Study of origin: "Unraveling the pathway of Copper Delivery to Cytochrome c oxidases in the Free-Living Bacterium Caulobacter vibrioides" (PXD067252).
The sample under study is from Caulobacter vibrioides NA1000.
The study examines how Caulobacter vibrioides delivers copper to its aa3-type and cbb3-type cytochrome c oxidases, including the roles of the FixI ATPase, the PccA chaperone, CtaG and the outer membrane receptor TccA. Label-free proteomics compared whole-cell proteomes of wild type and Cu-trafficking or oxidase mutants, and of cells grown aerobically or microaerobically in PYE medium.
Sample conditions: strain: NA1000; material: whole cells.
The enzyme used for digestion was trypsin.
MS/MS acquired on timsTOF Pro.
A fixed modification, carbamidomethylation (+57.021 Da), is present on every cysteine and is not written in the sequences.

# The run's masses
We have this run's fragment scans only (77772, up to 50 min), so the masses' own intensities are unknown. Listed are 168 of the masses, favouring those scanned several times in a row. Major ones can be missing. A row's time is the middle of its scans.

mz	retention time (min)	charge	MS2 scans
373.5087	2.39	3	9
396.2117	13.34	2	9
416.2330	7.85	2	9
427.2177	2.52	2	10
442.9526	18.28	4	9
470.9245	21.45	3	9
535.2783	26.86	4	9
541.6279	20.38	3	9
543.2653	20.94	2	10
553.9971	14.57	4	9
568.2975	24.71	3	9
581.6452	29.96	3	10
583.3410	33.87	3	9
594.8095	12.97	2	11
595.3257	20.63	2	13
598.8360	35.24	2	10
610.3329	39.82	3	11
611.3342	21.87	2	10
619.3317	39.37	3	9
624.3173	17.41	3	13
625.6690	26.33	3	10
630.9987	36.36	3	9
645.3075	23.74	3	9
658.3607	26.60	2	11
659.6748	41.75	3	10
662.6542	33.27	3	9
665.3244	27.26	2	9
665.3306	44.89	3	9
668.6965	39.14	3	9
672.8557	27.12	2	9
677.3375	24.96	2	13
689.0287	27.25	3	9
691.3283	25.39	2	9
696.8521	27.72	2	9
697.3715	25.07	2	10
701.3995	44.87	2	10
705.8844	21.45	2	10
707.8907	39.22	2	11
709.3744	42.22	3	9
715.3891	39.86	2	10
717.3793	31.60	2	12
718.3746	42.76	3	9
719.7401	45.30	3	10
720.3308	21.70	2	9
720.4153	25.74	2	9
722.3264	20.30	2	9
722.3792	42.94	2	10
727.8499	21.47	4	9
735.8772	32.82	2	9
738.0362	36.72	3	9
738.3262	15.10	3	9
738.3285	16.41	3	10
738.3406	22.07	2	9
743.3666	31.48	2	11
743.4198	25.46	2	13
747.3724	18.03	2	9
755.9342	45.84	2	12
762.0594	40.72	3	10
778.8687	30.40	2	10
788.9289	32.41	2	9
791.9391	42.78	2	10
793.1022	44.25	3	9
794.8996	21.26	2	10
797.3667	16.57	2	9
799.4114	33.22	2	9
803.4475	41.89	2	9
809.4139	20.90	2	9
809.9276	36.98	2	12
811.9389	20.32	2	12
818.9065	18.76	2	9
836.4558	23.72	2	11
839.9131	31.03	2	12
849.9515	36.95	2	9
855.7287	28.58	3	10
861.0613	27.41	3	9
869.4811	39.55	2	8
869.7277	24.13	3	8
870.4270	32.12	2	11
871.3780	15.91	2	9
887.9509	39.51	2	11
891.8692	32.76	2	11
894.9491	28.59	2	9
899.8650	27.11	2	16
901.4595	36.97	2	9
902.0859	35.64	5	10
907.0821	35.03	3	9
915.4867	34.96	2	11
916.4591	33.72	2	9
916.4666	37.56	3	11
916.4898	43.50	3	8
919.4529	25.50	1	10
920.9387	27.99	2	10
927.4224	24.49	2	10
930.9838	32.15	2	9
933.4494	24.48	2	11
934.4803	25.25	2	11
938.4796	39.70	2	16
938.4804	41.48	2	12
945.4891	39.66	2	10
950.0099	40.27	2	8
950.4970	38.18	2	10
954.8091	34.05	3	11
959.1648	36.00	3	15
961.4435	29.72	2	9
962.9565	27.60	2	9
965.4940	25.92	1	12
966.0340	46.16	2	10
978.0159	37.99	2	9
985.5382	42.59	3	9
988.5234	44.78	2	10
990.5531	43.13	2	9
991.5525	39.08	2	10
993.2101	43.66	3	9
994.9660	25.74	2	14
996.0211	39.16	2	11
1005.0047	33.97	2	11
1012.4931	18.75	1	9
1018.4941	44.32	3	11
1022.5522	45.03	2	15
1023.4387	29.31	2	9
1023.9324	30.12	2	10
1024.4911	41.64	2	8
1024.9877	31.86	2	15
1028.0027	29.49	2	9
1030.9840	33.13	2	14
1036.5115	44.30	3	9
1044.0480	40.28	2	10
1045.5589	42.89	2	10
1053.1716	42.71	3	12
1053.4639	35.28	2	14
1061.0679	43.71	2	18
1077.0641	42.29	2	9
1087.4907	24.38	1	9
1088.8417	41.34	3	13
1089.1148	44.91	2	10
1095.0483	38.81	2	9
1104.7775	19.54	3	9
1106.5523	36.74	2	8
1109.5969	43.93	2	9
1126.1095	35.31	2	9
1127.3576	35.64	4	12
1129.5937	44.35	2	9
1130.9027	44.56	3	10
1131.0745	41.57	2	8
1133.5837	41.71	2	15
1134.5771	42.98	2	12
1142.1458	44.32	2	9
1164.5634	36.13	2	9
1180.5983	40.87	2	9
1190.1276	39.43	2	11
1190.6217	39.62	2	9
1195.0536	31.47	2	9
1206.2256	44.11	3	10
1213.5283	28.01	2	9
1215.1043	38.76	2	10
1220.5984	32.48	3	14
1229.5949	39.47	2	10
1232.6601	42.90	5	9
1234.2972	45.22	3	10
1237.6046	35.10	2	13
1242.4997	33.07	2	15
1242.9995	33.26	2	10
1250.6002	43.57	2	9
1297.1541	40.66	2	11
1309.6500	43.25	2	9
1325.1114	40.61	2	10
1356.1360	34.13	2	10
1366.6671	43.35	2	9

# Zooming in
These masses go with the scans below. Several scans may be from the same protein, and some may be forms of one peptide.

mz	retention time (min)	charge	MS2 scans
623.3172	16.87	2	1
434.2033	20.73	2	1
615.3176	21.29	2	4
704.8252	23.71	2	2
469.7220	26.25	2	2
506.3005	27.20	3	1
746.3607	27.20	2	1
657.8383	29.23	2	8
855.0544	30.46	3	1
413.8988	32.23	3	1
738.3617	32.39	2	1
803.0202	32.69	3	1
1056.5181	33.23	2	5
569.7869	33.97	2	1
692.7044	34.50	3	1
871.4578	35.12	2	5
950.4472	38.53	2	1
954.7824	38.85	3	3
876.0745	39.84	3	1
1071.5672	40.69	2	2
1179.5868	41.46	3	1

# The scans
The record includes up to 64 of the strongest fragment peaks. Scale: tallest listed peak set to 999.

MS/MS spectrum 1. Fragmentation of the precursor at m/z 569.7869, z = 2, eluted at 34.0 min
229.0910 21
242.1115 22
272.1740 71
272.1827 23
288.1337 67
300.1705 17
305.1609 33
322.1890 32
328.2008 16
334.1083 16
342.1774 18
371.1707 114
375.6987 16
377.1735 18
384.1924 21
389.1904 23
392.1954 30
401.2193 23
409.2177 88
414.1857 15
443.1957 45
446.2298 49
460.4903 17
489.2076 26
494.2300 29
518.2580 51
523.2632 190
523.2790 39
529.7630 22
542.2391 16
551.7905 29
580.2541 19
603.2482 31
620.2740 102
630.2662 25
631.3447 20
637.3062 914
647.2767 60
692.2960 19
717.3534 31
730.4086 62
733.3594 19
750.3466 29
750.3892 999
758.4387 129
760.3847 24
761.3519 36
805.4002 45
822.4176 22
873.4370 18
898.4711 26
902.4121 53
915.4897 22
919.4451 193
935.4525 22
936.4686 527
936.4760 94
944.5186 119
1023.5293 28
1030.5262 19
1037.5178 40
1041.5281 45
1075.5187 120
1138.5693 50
Peak assignments: int. WL-CO = 272.1740 | int. TW = 288.1337 | int. WL = 300.1705 | y2-NH3 = 305.1609 | y2 = 322.1890 | int. LNN = 342.1774 | b3-H2O = 371.1707 | y6²⁺ = 375.6987 | y3-NH3 = 392.1954 | int. TWL = 401.2193 | y3 = 409.2177 | y4 = 523.2632 | y5-NH3 = 620.2740 | y5 = 637.3062 | y6-NH3 = 733.3594 | y6 = 750.3892 | y7-NH3 = 919.4451 | y7 = 936.4686 | y8 = 1037.5178 | p = 1138.5693
Best candidate: TTWLNNSFR [0.99]
Protein: TonB-dependent receptor (CCNA_03227, A0A0H3CB54)

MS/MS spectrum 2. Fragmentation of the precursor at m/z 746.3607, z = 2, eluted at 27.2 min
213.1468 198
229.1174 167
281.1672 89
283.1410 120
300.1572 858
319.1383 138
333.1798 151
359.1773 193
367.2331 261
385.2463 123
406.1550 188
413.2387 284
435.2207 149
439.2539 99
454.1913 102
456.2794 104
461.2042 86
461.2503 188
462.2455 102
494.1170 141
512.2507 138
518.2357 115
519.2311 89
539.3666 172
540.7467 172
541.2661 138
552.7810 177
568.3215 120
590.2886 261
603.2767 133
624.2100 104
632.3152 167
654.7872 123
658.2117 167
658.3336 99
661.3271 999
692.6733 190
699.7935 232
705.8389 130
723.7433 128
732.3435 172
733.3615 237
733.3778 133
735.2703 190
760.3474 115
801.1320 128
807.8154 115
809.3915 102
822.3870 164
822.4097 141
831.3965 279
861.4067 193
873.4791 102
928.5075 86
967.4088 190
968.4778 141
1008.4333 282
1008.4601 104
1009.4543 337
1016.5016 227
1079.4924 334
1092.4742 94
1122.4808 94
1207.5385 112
Peak assignments: b2 = 229.1174 | b3 = 300.1572 | a4 = 385.2463 | b4 = 413.2387 | int. IAM[+15.9949]E = 461.2042 | y4 = 461.2503 | y5 = 590.2886 | y12²⁺ = 632.3152 | y6 = 661.3271 | b7 = 760.3474 | b8 = 831.3965 | y8 = 861.4067 | y9 = 1008.4333 | y10 = 1079.4924
Best candidate: LDAIAM[+15.9949]EAAEQTGR [0.99]
Protein: Ribosomal RNA small subunit methyltransferase E (CCNA_03528, A0A0H3CF65)

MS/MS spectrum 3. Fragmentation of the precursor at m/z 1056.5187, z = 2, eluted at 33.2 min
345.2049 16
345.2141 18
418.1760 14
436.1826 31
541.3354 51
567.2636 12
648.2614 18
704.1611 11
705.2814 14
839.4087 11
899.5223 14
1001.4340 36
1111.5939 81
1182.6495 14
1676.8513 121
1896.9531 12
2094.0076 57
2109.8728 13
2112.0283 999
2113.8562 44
Peak assignments: y3 = 345.2141 | b5-H2O = 418.1760 | b5 = 436.1826 | y5 = 541.3354 | b7 = 648.2614 | b8 = 705.2814 | y9 = 899.5223 | b11 = 1001.4340 | y11 = 1111.5939 | y12 = 1182.6495 | y17 = 1676.8513 | y19 = 1896.9531 | p = 2112.0283
Best candidate: GSAGYPDGPQAPDGTSLPVTPK [0.90]
Protein: TonB-dependent receptor (CCNA_03227, A0A0H3CB54)

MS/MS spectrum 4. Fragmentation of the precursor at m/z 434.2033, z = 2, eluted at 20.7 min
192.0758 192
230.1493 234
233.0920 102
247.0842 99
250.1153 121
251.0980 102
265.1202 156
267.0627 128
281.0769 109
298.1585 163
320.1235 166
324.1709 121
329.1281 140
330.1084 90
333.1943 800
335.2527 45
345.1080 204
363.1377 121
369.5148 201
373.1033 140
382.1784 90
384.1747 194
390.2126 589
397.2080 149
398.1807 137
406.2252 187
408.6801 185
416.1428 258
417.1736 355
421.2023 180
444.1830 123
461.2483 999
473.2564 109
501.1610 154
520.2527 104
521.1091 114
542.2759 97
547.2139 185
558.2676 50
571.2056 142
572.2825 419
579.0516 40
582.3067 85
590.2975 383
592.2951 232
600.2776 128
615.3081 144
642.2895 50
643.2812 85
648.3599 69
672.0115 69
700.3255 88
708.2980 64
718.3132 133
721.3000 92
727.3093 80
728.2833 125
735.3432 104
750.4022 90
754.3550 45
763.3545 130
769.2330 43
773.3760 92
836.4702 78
Peak assignments: y2 = 333.1943 | y3 = 390.2126 | y4 = 461.2483 | y5-H2O = 572.2825 | y5 = 590.2975 | b6 = 721.3000 | y6-H2O = 735.3432
Best candidate: NYEAGWK [0.99]
Protein: TonB-dependent receptor (CCNA_03227, A0A0H3CB54)

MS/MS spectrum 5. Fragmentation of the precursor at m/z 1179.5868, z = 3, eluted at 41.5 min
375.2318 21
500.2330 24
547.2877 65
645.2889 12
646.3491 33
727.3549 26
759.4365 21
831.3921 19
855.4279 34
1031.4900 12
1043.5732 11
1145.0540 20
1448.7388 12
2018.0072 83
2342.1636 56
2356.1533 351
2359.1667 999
Peak assignments: no ion series assigned
Best candidate: no reliable match

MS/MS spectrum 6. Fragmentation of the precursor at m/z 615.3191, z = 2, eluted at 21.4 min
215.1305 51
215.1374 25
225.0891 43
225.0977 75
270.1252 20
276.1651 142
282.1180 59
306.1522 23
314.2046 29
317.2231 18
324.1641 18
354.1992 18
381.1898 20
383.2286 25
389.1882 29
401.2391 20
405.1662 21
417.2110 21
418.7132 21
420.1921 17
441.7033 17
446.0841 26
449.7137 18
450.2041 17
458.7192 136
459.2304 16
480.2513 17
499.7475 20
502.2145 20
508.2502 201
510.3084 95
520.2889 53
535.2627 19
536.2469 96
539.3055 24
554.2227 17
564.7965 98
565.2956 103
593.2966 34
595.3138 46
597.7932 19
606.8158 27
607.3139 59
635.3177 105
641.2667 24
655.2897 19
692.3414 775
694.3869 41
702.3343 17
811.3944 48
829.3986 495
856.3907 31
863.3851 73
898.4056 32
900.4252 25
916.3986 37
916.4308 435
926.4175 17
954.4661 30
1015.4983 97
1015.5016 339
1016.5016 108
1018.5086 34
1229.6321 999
Peak assignments: b2 = 215.1374 | int. SH = 225.0977 | y2 = 276.1651 | int. SHG = 282.1180 | b3 = 314.2046 | int. VSH = 324.1641 | int. VSHG = 381.1898 | b4-H2O = 383.2286 | b4 = 401.2391 | y8-H2O²⁺ = 449.7137 | y8-NH3²⁺ = 450.2041 | y8²⁺ = 458.7192 | y9-NH3²⁺ = 499.7475 | y9²⁺ = 508.2502 | b5-H2O = 520.2889 | y4 = 536.2469 | y10²⁺ = 564.7965 | y10²⁺ isotope = 565.2956 | b6 = 595.3138 | p-NH3²⁺ = 606.8158 | y5 = 635.3177 | y6 = 692.3414 | b7 = 694.3869 | y7-H2O = 811.3944 | y7 = 829.3986 | y8-H2O = 898.4056 | y8 = 916.4308 | b9 = 954.4661 | y9 = 1015.4983 | y9 isotope = 1016.5016 | p = 1229.6321
Best candidate: TLVSHGVMETR [0.99]
Protein: MarR-family transcriptional regulator (CCNA_00939, A0A0H3C601)

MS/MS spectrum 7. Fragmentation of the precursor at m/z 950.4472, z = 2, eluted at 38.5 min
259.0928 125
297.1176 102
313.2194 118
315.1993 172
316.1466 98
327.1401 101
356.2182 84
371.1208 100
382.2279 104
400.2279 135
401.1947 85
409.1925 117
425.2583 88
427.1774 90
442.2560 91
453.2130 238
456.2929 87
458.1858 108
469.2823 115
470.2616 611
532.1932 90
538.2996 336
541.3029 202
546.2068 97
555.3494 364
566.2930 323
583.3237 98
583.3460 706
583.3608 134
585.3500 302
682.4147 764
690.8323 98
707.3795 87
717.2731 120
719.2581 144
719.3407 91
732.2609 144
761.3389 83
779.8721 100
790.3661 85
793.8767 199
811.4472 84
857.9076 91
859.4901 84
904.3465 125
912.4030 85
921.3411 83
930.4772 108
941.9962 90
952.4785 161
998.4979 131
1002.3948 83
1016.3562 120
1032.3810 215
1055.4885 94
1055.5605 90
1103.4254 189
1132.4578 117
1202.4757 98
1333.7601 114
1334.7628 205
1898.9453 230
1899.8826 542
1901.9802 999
Peak assignments: y3 = 316.1466 | y4-H2O = 427.1774 | b5 = 470.2616 | a6 = 555.3494 | b6 = 583.3460 | b7 = 682.4147 | p = 1899.8826
Best candidate: LEGGLIVGQDVDDSGEEAP [0.60]; something unlisted [0.40]
Protein: NTF2 superfamily protein (CCNA_01267, A0A0H3C7J4), if the peptide is right

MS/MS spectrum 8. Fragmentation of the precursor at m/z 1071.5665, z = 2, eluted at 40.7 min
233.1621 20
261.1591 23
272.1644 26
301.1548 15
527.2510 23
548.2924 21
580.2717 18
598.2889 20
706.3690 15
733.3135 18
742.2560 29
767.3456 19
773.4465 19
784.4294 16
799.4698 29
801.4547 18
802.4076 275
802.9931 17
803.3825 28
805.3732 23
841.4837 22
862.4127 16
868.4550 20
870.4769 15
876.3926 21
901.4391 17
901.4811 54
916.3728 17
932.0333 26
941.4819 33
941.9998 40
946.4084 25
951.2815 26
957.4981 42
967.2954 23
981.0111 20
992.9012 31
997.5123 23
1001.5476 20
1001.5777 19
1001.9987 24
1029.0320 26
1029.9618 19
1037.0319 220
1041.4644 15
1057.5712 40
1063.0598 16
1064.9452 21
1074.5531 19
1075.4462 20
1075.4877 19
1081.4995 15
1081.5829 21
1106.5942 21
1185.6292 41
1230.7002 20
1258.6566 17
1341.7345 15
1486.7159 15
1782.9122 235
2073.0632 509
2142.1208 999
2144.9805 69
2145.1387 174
Peak assignments: a2 = 233.1621 | b2 = 261.1591 | int. PNDLS = 527.2510 | int. PNDLSA = 598.2889 | y7 = 802.4076 | b8-H2O = 868.4550 | y8 = 901.4811 | y19²⁺ = 941.4819 | b9 = 957.4981 | b10-NH3 = 997.5123 | y10 = 1057.5712 | p-NH3²⁺ = 1063.0598 | y12 = 1185.6292 | y18 = 1782.9122 | p = 2142.1208
Best candidate: LFVPNDLSAGAGVVPTVDQSR [0.90]
Protein: Ribosomal RNA small subunit methyltransferase E (CCNA_03528, A0A0H3CF65)

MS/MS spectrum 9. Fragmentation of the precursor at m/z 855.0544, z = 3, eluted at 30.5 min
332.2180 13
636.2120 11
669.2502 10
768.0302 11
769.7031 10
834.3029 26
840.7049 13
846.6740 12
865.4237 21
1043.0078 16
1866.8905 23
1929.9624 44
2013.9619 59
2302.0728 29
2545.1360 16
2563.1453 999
Peak assignments: b7 = 834.3029 | y15²⁺ = 865.4237 | y18²⁺ = 1043.0078 | y16 = 1866.8905 | y17 = 2013.9619 | y20 = 2302.0728 | p = 2563.1453
Best candidate: TCGCAFHPVLACEACGQVVDRR [0.60]; something unlisted [0.40]
Protein: MarR-family transcriptional regulator (CCNA_00939, A0A0H3C601), if the peptide is right

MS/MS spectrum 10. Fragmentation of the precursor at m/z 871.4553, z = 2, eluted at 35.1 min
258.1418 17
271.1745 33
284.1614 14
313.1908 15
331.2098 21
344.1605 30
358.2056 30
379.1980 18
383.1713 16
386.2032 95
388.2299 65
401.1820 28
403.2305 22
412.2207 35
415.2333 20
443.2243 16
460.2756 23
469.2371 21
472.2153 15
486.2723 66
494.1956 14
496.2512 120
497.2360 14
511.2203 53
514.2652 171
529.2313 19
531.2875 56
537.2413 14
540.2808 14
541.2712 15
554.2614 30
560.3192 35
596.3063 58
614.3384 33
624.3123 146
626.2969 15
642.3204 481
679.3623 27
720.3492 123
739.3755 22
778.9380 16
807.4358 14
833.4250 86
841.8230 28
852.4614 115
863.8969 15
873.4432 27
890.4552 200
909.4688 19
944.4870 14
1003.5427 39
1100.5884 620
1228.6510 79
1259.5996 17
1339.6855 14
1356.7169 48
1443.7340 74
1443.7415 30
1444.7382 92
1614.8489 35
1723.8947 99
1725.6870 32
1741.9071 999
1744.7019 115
Peak assignments: y3 = 331.2098 | int. SGAQ = 344.1605 | b5 = 386.2032 | y4 = 388.2299 | a6 = 415.2333 | b6 = 443.2243 | a7 = 486.2723 | b7-H2O = 496.2512 | b7 = 514.2652 | y6 = 560.3192 | b8-H2O = 624.3123 | b8 = 642.3204 | y7 = 720.3492 | b9 = 739.3755 | y17²⁺ = 807.4358 | y8 = 833.4250 | b10 = 852.4614 | y9 = 890.4552 | b11 = 909.4688 | y10 = 1003.5427 | y11 = 1100.5884 | y12 = 1228.6510 | y14-NH3 = 1339.6855 | y14 = 1356.7169 | y15 = 1443.7340 | y15 isotope = 1444.7382 | p = 1741.9071
Best candidate: GAGLSGAQPIGLCTAGVGR [0.99]
Protein: Peptidoglycan-associated outer membrane lipoprotein (CCNA_00784, A0A0H3C7T2)

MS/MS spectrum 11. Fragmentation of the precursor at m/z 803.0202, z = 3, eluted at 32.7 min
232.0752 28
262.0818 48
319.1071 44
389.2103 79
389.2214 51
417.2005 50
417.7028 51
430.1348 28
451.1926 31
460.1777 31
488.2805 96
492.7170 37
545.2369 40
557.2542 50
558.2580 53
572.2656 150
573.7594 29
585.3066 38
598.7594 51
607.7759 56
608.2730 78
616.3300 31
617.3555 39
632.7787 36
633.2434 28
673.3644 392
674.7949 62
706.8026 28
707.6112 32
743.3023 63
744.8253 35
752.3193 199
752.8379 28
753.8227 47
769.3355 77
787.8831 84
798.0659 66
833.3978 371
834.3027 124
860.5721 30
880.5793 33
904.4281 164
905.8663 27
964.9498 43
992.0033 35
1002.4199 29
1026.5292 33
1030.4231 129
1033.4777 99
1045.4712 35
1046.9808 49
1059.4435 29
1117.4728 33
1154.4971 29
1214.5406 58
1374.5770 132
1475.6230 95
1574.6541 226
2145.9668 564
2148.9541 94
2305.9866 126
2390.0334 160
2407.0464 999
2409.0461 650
Peak assignments: int. CA = 232.0752 | b2 = 262.0818 | b3 = 319.1071 | y3 = 389.2103 | y7²⁺ = 417.2005 | y7²⁺ isotope = 417.7028 | y4 = 488.2805 | b10²⁺ = 572.2656 | b11-H2O²⁺ = 598.7594 | b11²⁺ = 607.7759 | b11²⁺ isotope = 608.2730 | y5 = 616.3300 | y11²⁺ = 632.7787 | y6 = 673.3644 | b13-H2O²⁺ = 743.3023 | b13²⁺ = 752.3193 | y20³⁺ = 769.3355 | y7 = 833.3978 | b7 = 834.3027 | y8 = 904.4281 | y17²⁺ = 964.9498 | b9 = 1030.4231 | y9 = 1033.4777 | b19²⁺ = 1059.4435 | b11 = 1214.5406 | b12 = 1374.5770 | b14 = 1574.6541 | y19 = 2145.9668 | y20 = 2305.9866 | p = 2407.0464
Best candidate: TCGCAFHPVLACEACGQVVDR [0.99]
Protein: MarR-family transcriptional regulator (CCNA_00939, A0A0H3C601)

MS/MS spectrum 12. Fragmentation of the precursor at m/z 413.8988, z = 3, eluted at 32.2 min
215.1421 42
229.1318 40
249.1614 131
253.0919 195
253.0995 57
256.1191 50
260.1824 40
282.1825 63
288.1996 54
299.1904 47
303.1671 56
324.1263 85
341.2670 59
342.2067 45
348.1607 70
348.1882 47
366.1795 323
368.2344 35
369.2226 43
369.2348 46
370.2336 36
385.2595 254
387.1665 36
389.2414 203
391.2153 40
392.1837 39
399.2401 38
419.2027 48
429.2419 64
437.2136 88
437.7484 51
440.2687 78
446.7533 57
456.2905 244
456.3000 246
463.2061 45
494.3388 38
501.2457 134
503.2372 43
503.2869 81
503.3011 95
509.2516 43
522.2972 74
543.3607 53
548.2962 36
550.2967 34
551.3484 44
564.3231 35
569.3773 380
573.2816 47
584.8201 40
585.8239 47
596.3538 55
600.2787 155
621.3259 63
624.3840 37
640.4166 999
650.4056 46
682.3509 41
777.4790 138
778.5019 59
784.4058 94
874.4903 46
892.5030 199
Peak assignments: int. DH = 253.0919 | int. IAP = 282.1825 | y2 = 288.1996 | b3 = 348.1882 | int. LDH = 366.1795 | y3-NH3 = 368.2344 | y3 = 385.2595 | y7²⁺ = 389.2414 | int. YLD = 392.1837 | int. LDHA = 437.2136 | y8-H2O²⁺ = 437.7484 | y8²⁺ = 446.7533 | y4 = 456.2905 | y9²⁺ = 503.3011 | y5 = 569.3773 | y10²⁺ = 584.8201 | b5 = 600.2787 | y6 = 640.4166 | y7 = 777.4790 | b7 = 784.4058 | y8-H2O = 874.4903 | y8 = 892.5030
Best candidate: AYLDHAIAPLR [0.99]
Protein: NTF2 superfamily protein (CCNA_01267, A0A0H3C7J4)

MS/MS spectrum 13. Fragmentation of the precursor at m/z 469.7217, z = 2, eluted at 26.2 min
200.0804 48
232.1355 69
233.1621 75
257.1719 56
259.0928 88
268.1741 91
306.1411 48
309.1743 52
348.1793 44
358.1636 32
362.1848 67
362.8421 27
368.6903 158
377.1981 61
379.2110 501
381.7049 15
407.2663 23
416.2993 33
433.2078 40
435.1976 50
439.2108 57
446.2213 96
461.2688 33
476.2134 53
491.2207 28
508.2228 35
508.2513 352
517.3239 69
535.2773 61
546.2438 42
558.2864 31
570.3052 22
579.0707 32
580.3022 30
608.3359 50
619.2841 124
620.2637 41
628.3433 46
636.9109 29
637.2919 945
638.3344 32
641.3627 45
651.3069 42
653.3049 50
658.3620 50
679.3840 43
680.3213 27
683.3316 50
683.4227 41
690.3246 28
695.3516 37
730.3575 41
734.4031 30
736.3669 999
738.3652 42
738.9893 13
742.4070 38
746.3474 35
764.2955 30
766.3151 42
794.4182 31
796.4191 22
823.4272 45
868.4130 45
Peak assignments: int. EE = 259.0928 | int. VEE = 358.1636 | y3-NH3 = 362.1848 | y6²⁺ = 368.6903 | y3 = 379.2110 | y4-NH3 = 491.2207 | y4 = 508.2513 | y5-H2O = 619.2841 | y5-NH3 = 620.2637 | y5 = 637.2919 | y6 = 736.3669
Best candidate: AMVEEFGR [0.98]
Protein: 1-acyl-sn-glycerol-3-phosphate acyltransferase (CCNA_01977, A0A0H3C8N9)

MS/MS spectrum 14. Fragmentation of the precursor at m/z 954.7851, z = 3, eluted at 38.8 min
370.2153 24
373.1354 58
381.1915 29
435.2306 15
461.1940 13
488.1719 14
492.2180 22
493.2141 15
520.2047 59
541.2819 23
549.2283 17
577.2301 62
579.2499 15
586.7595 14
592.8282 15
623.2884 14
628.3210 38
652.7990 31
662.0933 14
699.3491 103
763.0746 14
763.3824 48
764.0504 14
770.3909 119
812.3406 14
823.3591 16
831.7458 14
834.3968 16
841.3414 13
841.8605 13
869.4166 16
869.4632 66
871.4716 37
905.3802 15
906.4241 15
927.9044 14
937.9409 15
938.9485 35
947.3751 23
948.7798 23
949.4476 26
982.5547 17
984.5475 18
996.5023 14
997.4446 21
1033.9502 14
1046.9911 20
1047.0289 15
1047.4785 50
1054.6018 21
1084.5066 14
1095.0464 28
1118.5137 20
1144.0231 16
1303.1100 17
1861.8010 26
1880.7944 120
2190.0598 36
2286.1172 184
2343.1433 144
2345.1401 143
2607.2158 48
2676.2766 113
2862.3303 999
Peak assignments: b4 = 373.1354 | y9²⁺ = 435.2306 | b5 = 520.2047 | y5 = 541.2819 | a6 = 549.2283 | b6 = 577.2301 | y6 = 628.3210 | y7 = 699.3491 | y15²⁺ = 763.3824 | y8 = 770.3909 | y9 = 869.4632 | b18²⁺ = 905.3802 | p-H2O³⁺ = 948.7798 | y10 = 982.5547 | b20²⁺ = 997.4446 | b21²⁺ = 1046.9911 | y22²⁺ = 1095.0464 | y26²⁺ = 1303.1100 | b19 = 1880.7944 | y23 = 2286.1172 | y24 = 2343.1433 | y27 = 2676.2766 | p = 2862.3303
Best candidate: DAADFGPPTGEAHADIDEAIVAASGATHR [0.99]
Protein: Aerobic-type carbon monoxide dehydrogenase, small subunit CoxS (CCNA_00022, A0A0H3C536)

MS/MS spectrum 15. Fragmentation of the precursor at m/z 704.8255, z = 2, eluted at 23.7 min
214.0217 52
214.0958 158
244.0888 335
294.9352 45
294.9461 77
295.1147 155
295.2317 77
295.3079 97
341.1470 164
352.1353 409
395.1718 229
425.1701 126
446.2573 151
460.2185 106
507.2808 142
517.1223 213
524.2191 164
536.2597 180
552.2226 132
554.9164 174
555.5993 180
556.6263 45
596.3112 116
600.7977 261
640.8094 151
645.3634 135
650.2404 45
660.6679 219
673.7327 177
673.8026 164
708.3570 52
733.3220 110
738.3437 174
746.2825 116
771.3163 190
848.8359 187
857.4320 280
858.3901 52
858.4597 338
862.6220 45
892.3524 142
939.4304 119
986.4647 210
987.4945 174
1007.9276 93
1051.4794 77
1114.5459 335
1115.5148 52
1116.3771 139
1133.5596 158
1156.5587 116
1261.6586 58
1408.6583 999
Peak assignments: b2 = 295.1147 | int. PDQ = 341.1470 | b3 = 352.1353 | y4 = 446.2573 | a5 = 524.2191 | b5 = 552.2226 | int. PDQAAI = 596.3112 | y6 = 645.3634 | b7-H2O = 746.2825 | y8 = 857.4320 | b8 = 892.3524 | y9 = 986.4647 | y11 = 1114.5459 | p = 1408.6583
Best candidate: FM[+15.9949]GAEPDQAAIDK [0.99]
Protein: Glutathione S-transferase (CCNA_02167, A0A0H3C9Q2)

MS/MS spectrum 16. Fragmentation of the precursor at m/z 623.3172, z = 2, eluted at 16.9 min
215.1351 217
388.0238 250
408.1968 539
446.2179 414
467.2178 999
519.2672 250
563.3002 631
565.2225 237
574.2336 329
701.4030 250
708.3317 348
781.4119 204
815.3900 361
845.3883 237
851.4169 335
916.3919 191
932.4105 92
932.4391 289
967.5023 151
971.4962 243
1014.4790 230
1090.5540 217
Compared with scan 6, the neutral mass is about 16.00 Da heavier. Recurring here: that scan's b2. Moved by the same mass: that scan's y6 to 708.3317, y7 to 845.3883, y8 to 932.4391.
Peak assignments: b2 = 215.1351 | y6 = 708.3317 | y7 = 845.3883 | y8 = 932.4391 | y9-CH4SO = 967.5023 | y9-NH3 = 1014.4790
Best candidate: TLVSHGVM[+15.9949]ETR [0.90]
Protein: MarR-family transcriptional regulator (CCNA_00939, A0A0H3C601)

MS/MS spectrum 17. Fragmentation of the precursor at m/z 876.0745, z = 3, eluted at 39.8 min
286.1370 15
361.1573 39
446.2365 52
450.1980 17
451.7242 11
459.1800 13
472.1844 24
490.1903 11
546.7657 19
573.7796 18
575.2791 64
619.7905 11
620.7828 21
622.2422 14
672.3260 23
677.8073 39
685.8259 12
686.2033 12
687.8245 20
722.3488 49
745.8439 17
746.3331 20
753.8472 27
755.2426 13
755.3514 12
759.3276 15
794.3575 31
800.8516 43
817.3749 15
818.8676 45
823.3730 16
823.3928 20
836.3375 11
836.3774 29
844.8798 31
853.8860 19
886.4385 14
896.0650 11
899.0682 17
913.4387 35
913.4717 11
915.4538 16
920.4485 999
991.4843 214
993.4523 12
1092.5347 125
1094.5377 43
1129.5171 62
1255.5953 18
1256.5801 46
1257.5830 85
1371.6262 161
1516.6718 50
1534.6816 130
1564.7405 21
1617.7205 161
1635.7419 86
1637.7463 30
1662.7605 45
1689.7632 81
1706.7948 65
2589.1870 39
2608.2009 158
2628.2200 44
Peak assignments: b3 = 286.1370 | y4 = 446.2365 | int. NYTA = 450.1980 | y8-H2O²⁺ = 451.7242 | y10²⁺ = 546.7657 | y5 = 575.2791 | y11-NH3²⁺ = 619.7905 | b11-NH3²⁺ = 620.7828 | b12-NH3²⁺ = 677.8073 | y6 = 722.3488 | b13-NH3²⁺ = 759.3276 | y7 = 823.3928 | b15-H2O²⁺ = 844.8798 | b15²⁺ = 853.8860 | b8 = 913.4387 | y8 = 920.4485 | y9 = 991.4843 | y10 = 1092.5347 | b10 = 1129.5171 | y11 = 1255.5953 | b11 = 1257.5830 | b12 = 1371.6262 | b13-H2O = 1516.6718 | b13 = 1534.6816 | b14-H2O = 1617.7205 | b14 = 1635.7419
Best candidate: DGLFTHLESEQNYTAPTFEGVDR [0.99]
Protein: NTF2 superfamily protein (CCNA_01267, A0A0H3C7J4)

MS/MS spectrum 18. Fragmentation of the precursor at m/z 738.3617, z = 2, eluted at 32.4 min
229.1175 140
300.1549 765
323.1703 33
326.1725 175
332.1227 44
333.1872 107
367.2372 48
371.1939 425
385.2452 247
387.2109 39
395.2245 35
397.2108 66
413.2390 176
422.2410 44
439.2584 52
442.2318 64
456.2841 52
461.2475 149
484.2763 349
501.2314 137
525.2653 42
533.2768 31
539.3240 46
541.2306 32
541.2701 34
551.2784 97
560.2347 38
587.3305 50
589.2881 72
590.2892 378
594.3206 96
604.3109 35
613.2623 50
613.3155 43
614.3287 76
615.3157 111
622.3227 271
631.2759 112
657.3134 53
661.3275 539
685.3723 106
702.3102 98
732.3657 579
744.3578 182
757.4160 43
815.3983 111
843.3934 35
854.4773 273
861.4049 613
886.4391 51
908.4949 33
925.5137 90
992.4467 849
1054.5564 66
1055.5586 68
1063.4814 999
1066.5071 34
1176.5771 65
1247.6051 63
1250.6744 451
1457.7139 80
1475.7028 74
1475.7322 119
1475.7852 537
Relative to scan 2, the neutral mass is about 16.00 Da lighter. Shared peaks include scan 2's b2, b3, b4, y4, y5, y6 and y8. Shifted by that mass: scan 2's b7 to 744.3578, b8 to 815.3983, y9 to 992.4467, y10 to 1063.4814.
Peak assignments: b2 = 229.1175 | b3 = 300.1549 | y3 = 333.1872 | int. DAIA = 371.1939 | a4 = 385.2452 | b4-H2O = 395.2245 | b4 = 413.2390 | a5 = 456.2841 | y4 = 461.2475 | b5 = 484.2763 | y5 = 590.2892 | b6 = 615.3157 | y6 = 661.3275 | y7 = 732.3657 | b7 = 744.3578 | b8 = 815.3983 | y8-H2O = 843.3934 | y8 = 861.4049 | b9 = 886.4391 | y9 = 992.4467 | y10 = 1063.4814 | y11 = 1176.5771 | y12 = 1247.6051
Best candidate: LDAIAMEAAEQTGR [0.99]
Protein: Ribosomal RNA small subunit methyltransferase E (CCNA_03528, A0A0H3CF65)
Probable second peptide in the scan: GPAPVEAPAPSIVDR (2+, m/z 738.40): b4 = 323.1703 | b5 = 422.2410 | b6 = 551.2784 | b7 = 622.3227 | y7 = 757.4160 | y8 = 854.4773 | y9 = 925.5137 | y10 = 1054.5564 | y12 = 1250.6744

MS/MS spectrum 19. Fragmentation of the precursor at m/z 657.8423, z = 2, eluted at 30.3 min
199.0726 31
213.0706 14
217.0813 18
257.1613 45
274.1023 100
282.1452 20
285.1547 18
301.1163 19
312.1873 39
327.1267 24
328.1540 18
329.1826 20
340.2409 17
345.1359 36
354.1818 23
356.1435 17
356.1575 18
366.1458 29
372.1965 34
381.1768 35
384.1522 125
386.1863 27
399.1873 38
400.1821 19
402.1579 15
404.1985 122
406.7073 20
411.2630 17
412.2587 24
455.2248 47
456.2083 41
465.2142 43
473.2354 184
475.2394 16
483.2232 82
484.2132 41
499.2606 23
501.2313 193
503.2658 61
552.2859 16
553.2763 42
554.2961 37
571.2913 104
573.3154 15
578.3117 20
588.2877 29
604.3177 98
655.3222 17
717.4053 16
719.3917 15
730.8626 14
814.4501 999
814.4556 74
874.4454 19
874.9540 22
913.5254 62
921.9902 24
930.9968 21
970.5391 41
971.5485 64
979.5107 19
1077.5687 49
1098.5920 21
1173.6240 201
Peak assignments: b2-H2O = 199.0726 | b2 = 217.0813 | b3 = 274.1023 | int. GAGV = 285.1547 | int. DGAG = 301.1163 | b4-H2O = 327.1267 | b4 = 345.1359 | b5-H2O = 384.1522 | y3-H2O = 386.1863 | b5 = 402.1579 | y3 = 404.1985 | int. VPIT = 411.2630 | a6 = 473.2354 | b6-H2O = 483.2232 | b6 = 501.2313 | y4 = 503.2658 | int. PITVC = 571.2913 | y5 = 604.3177 | y6 = 717.4053 | y7 = 814.4501 | y8 = 913.5254 | y9 = 970.5391 | y11 = 1098.5920
Best candidate: TDGAGVPITVCPK [0.99]
Protein: TonB-dependent receptor (CCNA_03227, A0A0H3CB54)

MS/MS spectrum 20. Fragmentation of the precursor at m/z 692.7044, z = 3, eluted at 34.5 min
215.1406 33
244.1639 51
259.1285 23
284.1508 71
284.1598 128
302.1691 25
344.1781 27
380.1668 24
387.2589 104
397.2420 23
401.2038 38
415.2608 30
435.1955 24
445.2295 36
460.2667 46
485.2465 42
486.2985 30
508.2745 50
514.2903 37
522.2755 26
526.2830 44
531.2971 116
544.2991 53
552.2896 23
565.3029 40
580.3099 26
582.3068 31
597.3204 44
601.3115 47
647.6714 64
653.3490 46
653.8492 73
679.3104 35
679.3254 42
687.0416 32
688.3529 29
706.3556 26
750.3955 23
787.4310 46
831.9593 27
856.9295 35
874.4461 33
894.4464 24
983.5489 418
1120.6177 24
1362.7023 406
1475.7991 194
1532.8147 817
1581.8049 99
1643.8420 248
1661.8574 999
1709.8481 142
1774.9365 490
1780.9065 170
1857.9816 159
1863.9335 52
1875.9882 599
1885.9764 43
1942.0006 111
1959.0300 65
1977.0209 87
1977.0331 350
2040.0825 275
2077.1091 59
Peak assignments: int. TI = 215.1406 | b3-H2O = 284.1598 | b3 = 302.1691 | int. GGQH = 380.1668 | a4 = 387.2589 | b4-H2O = 397.2420 | int. TIEG = 401.2038 | b4 = 415.2608 | int. TTIE = 445.2295 | y3 = 460.2667 | b5-H2O = 526.2830 | y4 = 531.2971 | b5 = 544.2991 | y9-NH3²⁺ = 552.2896 | b6 = 601.3115 | y11²⁺ = 653.3490 | y11²⁺ isotope = 653.8492 | p-NH3³⁺ = 687.0416 | y6 = 787.4310 | y8 = 983.5489 | y9 = 1120.6177 | y12 = 1362.7023 | y13 = 1475.7991 | y14 = 1532.8147 | y15-H2O = 1643.8420 | y15 = 1661.8574 | y16 = 1774.9365 | y17-H2O = 1857.9816 | y17 = 1875.9882 | y18-H2O = 1959.0300 | y18 = 1977.0331
Best candidate: VTTIEGLGGQHPVQQAWVR [0.99]
Protein: Aerobic-type carbon monoxide dehydrogenase, small subunit CoxS (CCNA_00022, A0A0H3C536)

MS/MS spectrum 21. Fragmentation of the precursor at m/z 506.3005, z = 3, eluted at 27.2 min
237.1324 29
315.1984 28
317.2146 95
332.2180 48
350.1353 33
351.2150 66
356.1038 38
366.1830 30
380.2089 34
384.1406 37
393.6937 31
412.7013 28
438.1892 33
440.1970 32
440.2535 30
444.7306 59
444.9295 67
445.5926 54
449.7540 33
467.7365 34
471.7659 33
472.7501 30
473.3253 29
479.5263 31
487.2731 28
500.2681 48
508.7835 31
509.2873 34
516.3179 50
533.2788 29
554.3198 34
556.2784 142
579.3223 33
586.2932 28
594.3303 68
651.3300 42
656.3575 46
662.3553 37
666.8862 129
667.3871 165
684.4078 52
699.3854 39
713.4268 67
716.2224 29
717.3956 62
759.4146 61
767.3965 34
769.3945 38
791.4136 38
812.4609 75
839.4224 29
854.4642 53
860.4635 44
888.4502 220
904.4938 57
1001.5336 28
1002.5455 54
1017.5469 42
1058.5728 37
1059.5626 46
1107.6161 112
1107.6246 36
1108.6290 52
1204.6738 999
Peak assignments: y3 = 317.2146 | b6²⁺ = 332.2180 | int. PPR = 351.2150 | y12³⁺ = 444.9295 | y10²⁺ = 554.3198 | y11-NH3²⁺ = 594.3303 | y12²⁺ = 666.8862 | y12²⁺ isotope = 667.3871 | y8 = 854.4642 | y10 = 1107.6161 | y10 isotope = 1108.6290 | y11 = 1204.6738
Best candidate: ALKPPRPPVDEIGK [0.90]
Protein: TIGR02444 family protein (CCNA_03398, A0A0H3CC77)
Probable second peptide in the scan: NSQPADLLR (2+, m/z 507.27): y4 = 516.3179 | y6 = 684.4078 | y7 = 812.4609 | b8 = 839.4224

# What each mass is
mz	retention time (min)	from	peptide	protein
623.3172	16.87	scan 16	TLVSHGVM[+15.9949]ETR	MarR-family transcriptional regulator (A0A0H3C601)
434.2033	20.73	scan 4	NYEAGWK	TonB-dependent receptor (A0A0H3CB54)
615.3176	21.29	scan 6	TLVSHGVMETR	MarR-family transcriptional regulator (A0A0H3C601)
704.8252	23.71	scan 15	FM[+15.9949]GAEPDQAAIDK	Glutathione S-transferase (A0A0H3C9Q2)
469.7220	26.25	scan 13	AMVEEFGR	1-acyl-sn-glycerol-3-phosphate acyltransferase (A0A0H3C8N9)
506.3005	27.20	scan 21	ALKPPRPPVDEIGK	TIGR02444 family protein (A0A0H3CC77)
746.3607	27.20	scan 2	LDAIAM[+15.9949]EAAEQTGR	Ribosomal RNA small subunit methyltransferase E (A0A0H3CF65)
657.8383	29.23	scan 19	TDGAGVPITVCPK	TonB-dependent receptor (A0A0H3CB54)
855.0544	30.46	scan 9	TCGCAFHPVLACEACGQVVDRR (uncertain)	MarR-family transcriptional regulator (A0A0H3C601), if the peptide is right
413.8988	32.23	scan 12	AYLDHAIAPLR	NTF2 superfamily protein (A0A0H3C7J4)
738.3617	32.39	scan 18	LDAIAMEAAEQTGR	Ribosomal RNA small subunit methyltransferase E (A0A0H3CF65)
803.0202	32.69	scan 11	TCGCAFHPVLACEACGQVVDR	MarR-family transcriptional regulator (A0A0H3C601)
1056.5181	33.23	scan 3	GSAGYPDGPQAPDGTSLPVTPK	TonB-dependent receptor (A0A0H3CB54)
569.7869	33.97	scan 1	TTWLNNSFR	TonB-dependent receptor (A0A0H3CB54)
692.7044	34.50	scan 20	VTTIEGLGGQHPVQQAWVR	Aerobic-type carbon monoxide dehydrogenase, small subunit CoxS (A0A0H3C536)
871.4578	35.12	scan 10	GAGLSGAQPIGLCTAGVGR	Peptidoglycan-associated outer membrane lipoprotein (A0A0H3C7T2)
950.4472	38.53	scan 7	LEGGLIVGQDVDDSGEEAP (uncertain)	NTF2 superfamily protein (A0A0H3C7J4), if the peptide is right
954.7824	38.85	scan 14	DAADFGPPTGEAHADIDEAIVAASGATHR	Aerobic-type carbon monoxide dehydrogenase, small subunit CoxS (A0A0H3C536)
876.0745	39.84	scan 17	DGLFTHLESEQNYTAPTFEGVDR	NTF2 superfamily protein (A0A0H3C7J4)
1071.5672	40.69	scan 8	LFVPNDLSAGAGVVPTVDQSR	Ribosomal RNA small subunit methyltransferase E (A0A0H3CF65)
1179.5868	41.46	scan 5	unlabelled	-

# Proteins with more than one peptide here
- Scans 1, 3, 4 and 19: 4 peptides of TonB-dependent receptor (CCNA_03227, A0A0H3CB54). These scans cover residues 566-581 and 651-685 of its 796 residues.
- Scans 2, 8 and 18: 2 peptides of Ribosomal RNA small subunit methyltransferase E (CCNA_03528, A0A0H3CF65). These scans cover residues 4-24 and 122-135 of its 238 residues.
- Scans 6, 11 and 16: 2 peptides of MarR-family transcriptional regulator (CCNA_00939, A0A0H3C601). These scans cover residues 60-70 and 119-139 of its 167 residues. Scan 9 may belong here too.
- Scans 12 and 17: 2 peptides of NTF2 superfamily protein (CCNA_01267, A0A0H3C7J4). These scans cover residues 52-62 and 108-130 of its 245 residues. Scan 7 may belong here too.
- Scans 14 and 20: 2 peptides of Aerobic-type carbon monoxide dehydrogenase, small subunit CoxS (CCNA_00022, A0A0H3C536). These scans cover residues 71-89 and 144-172 of its 176 residues.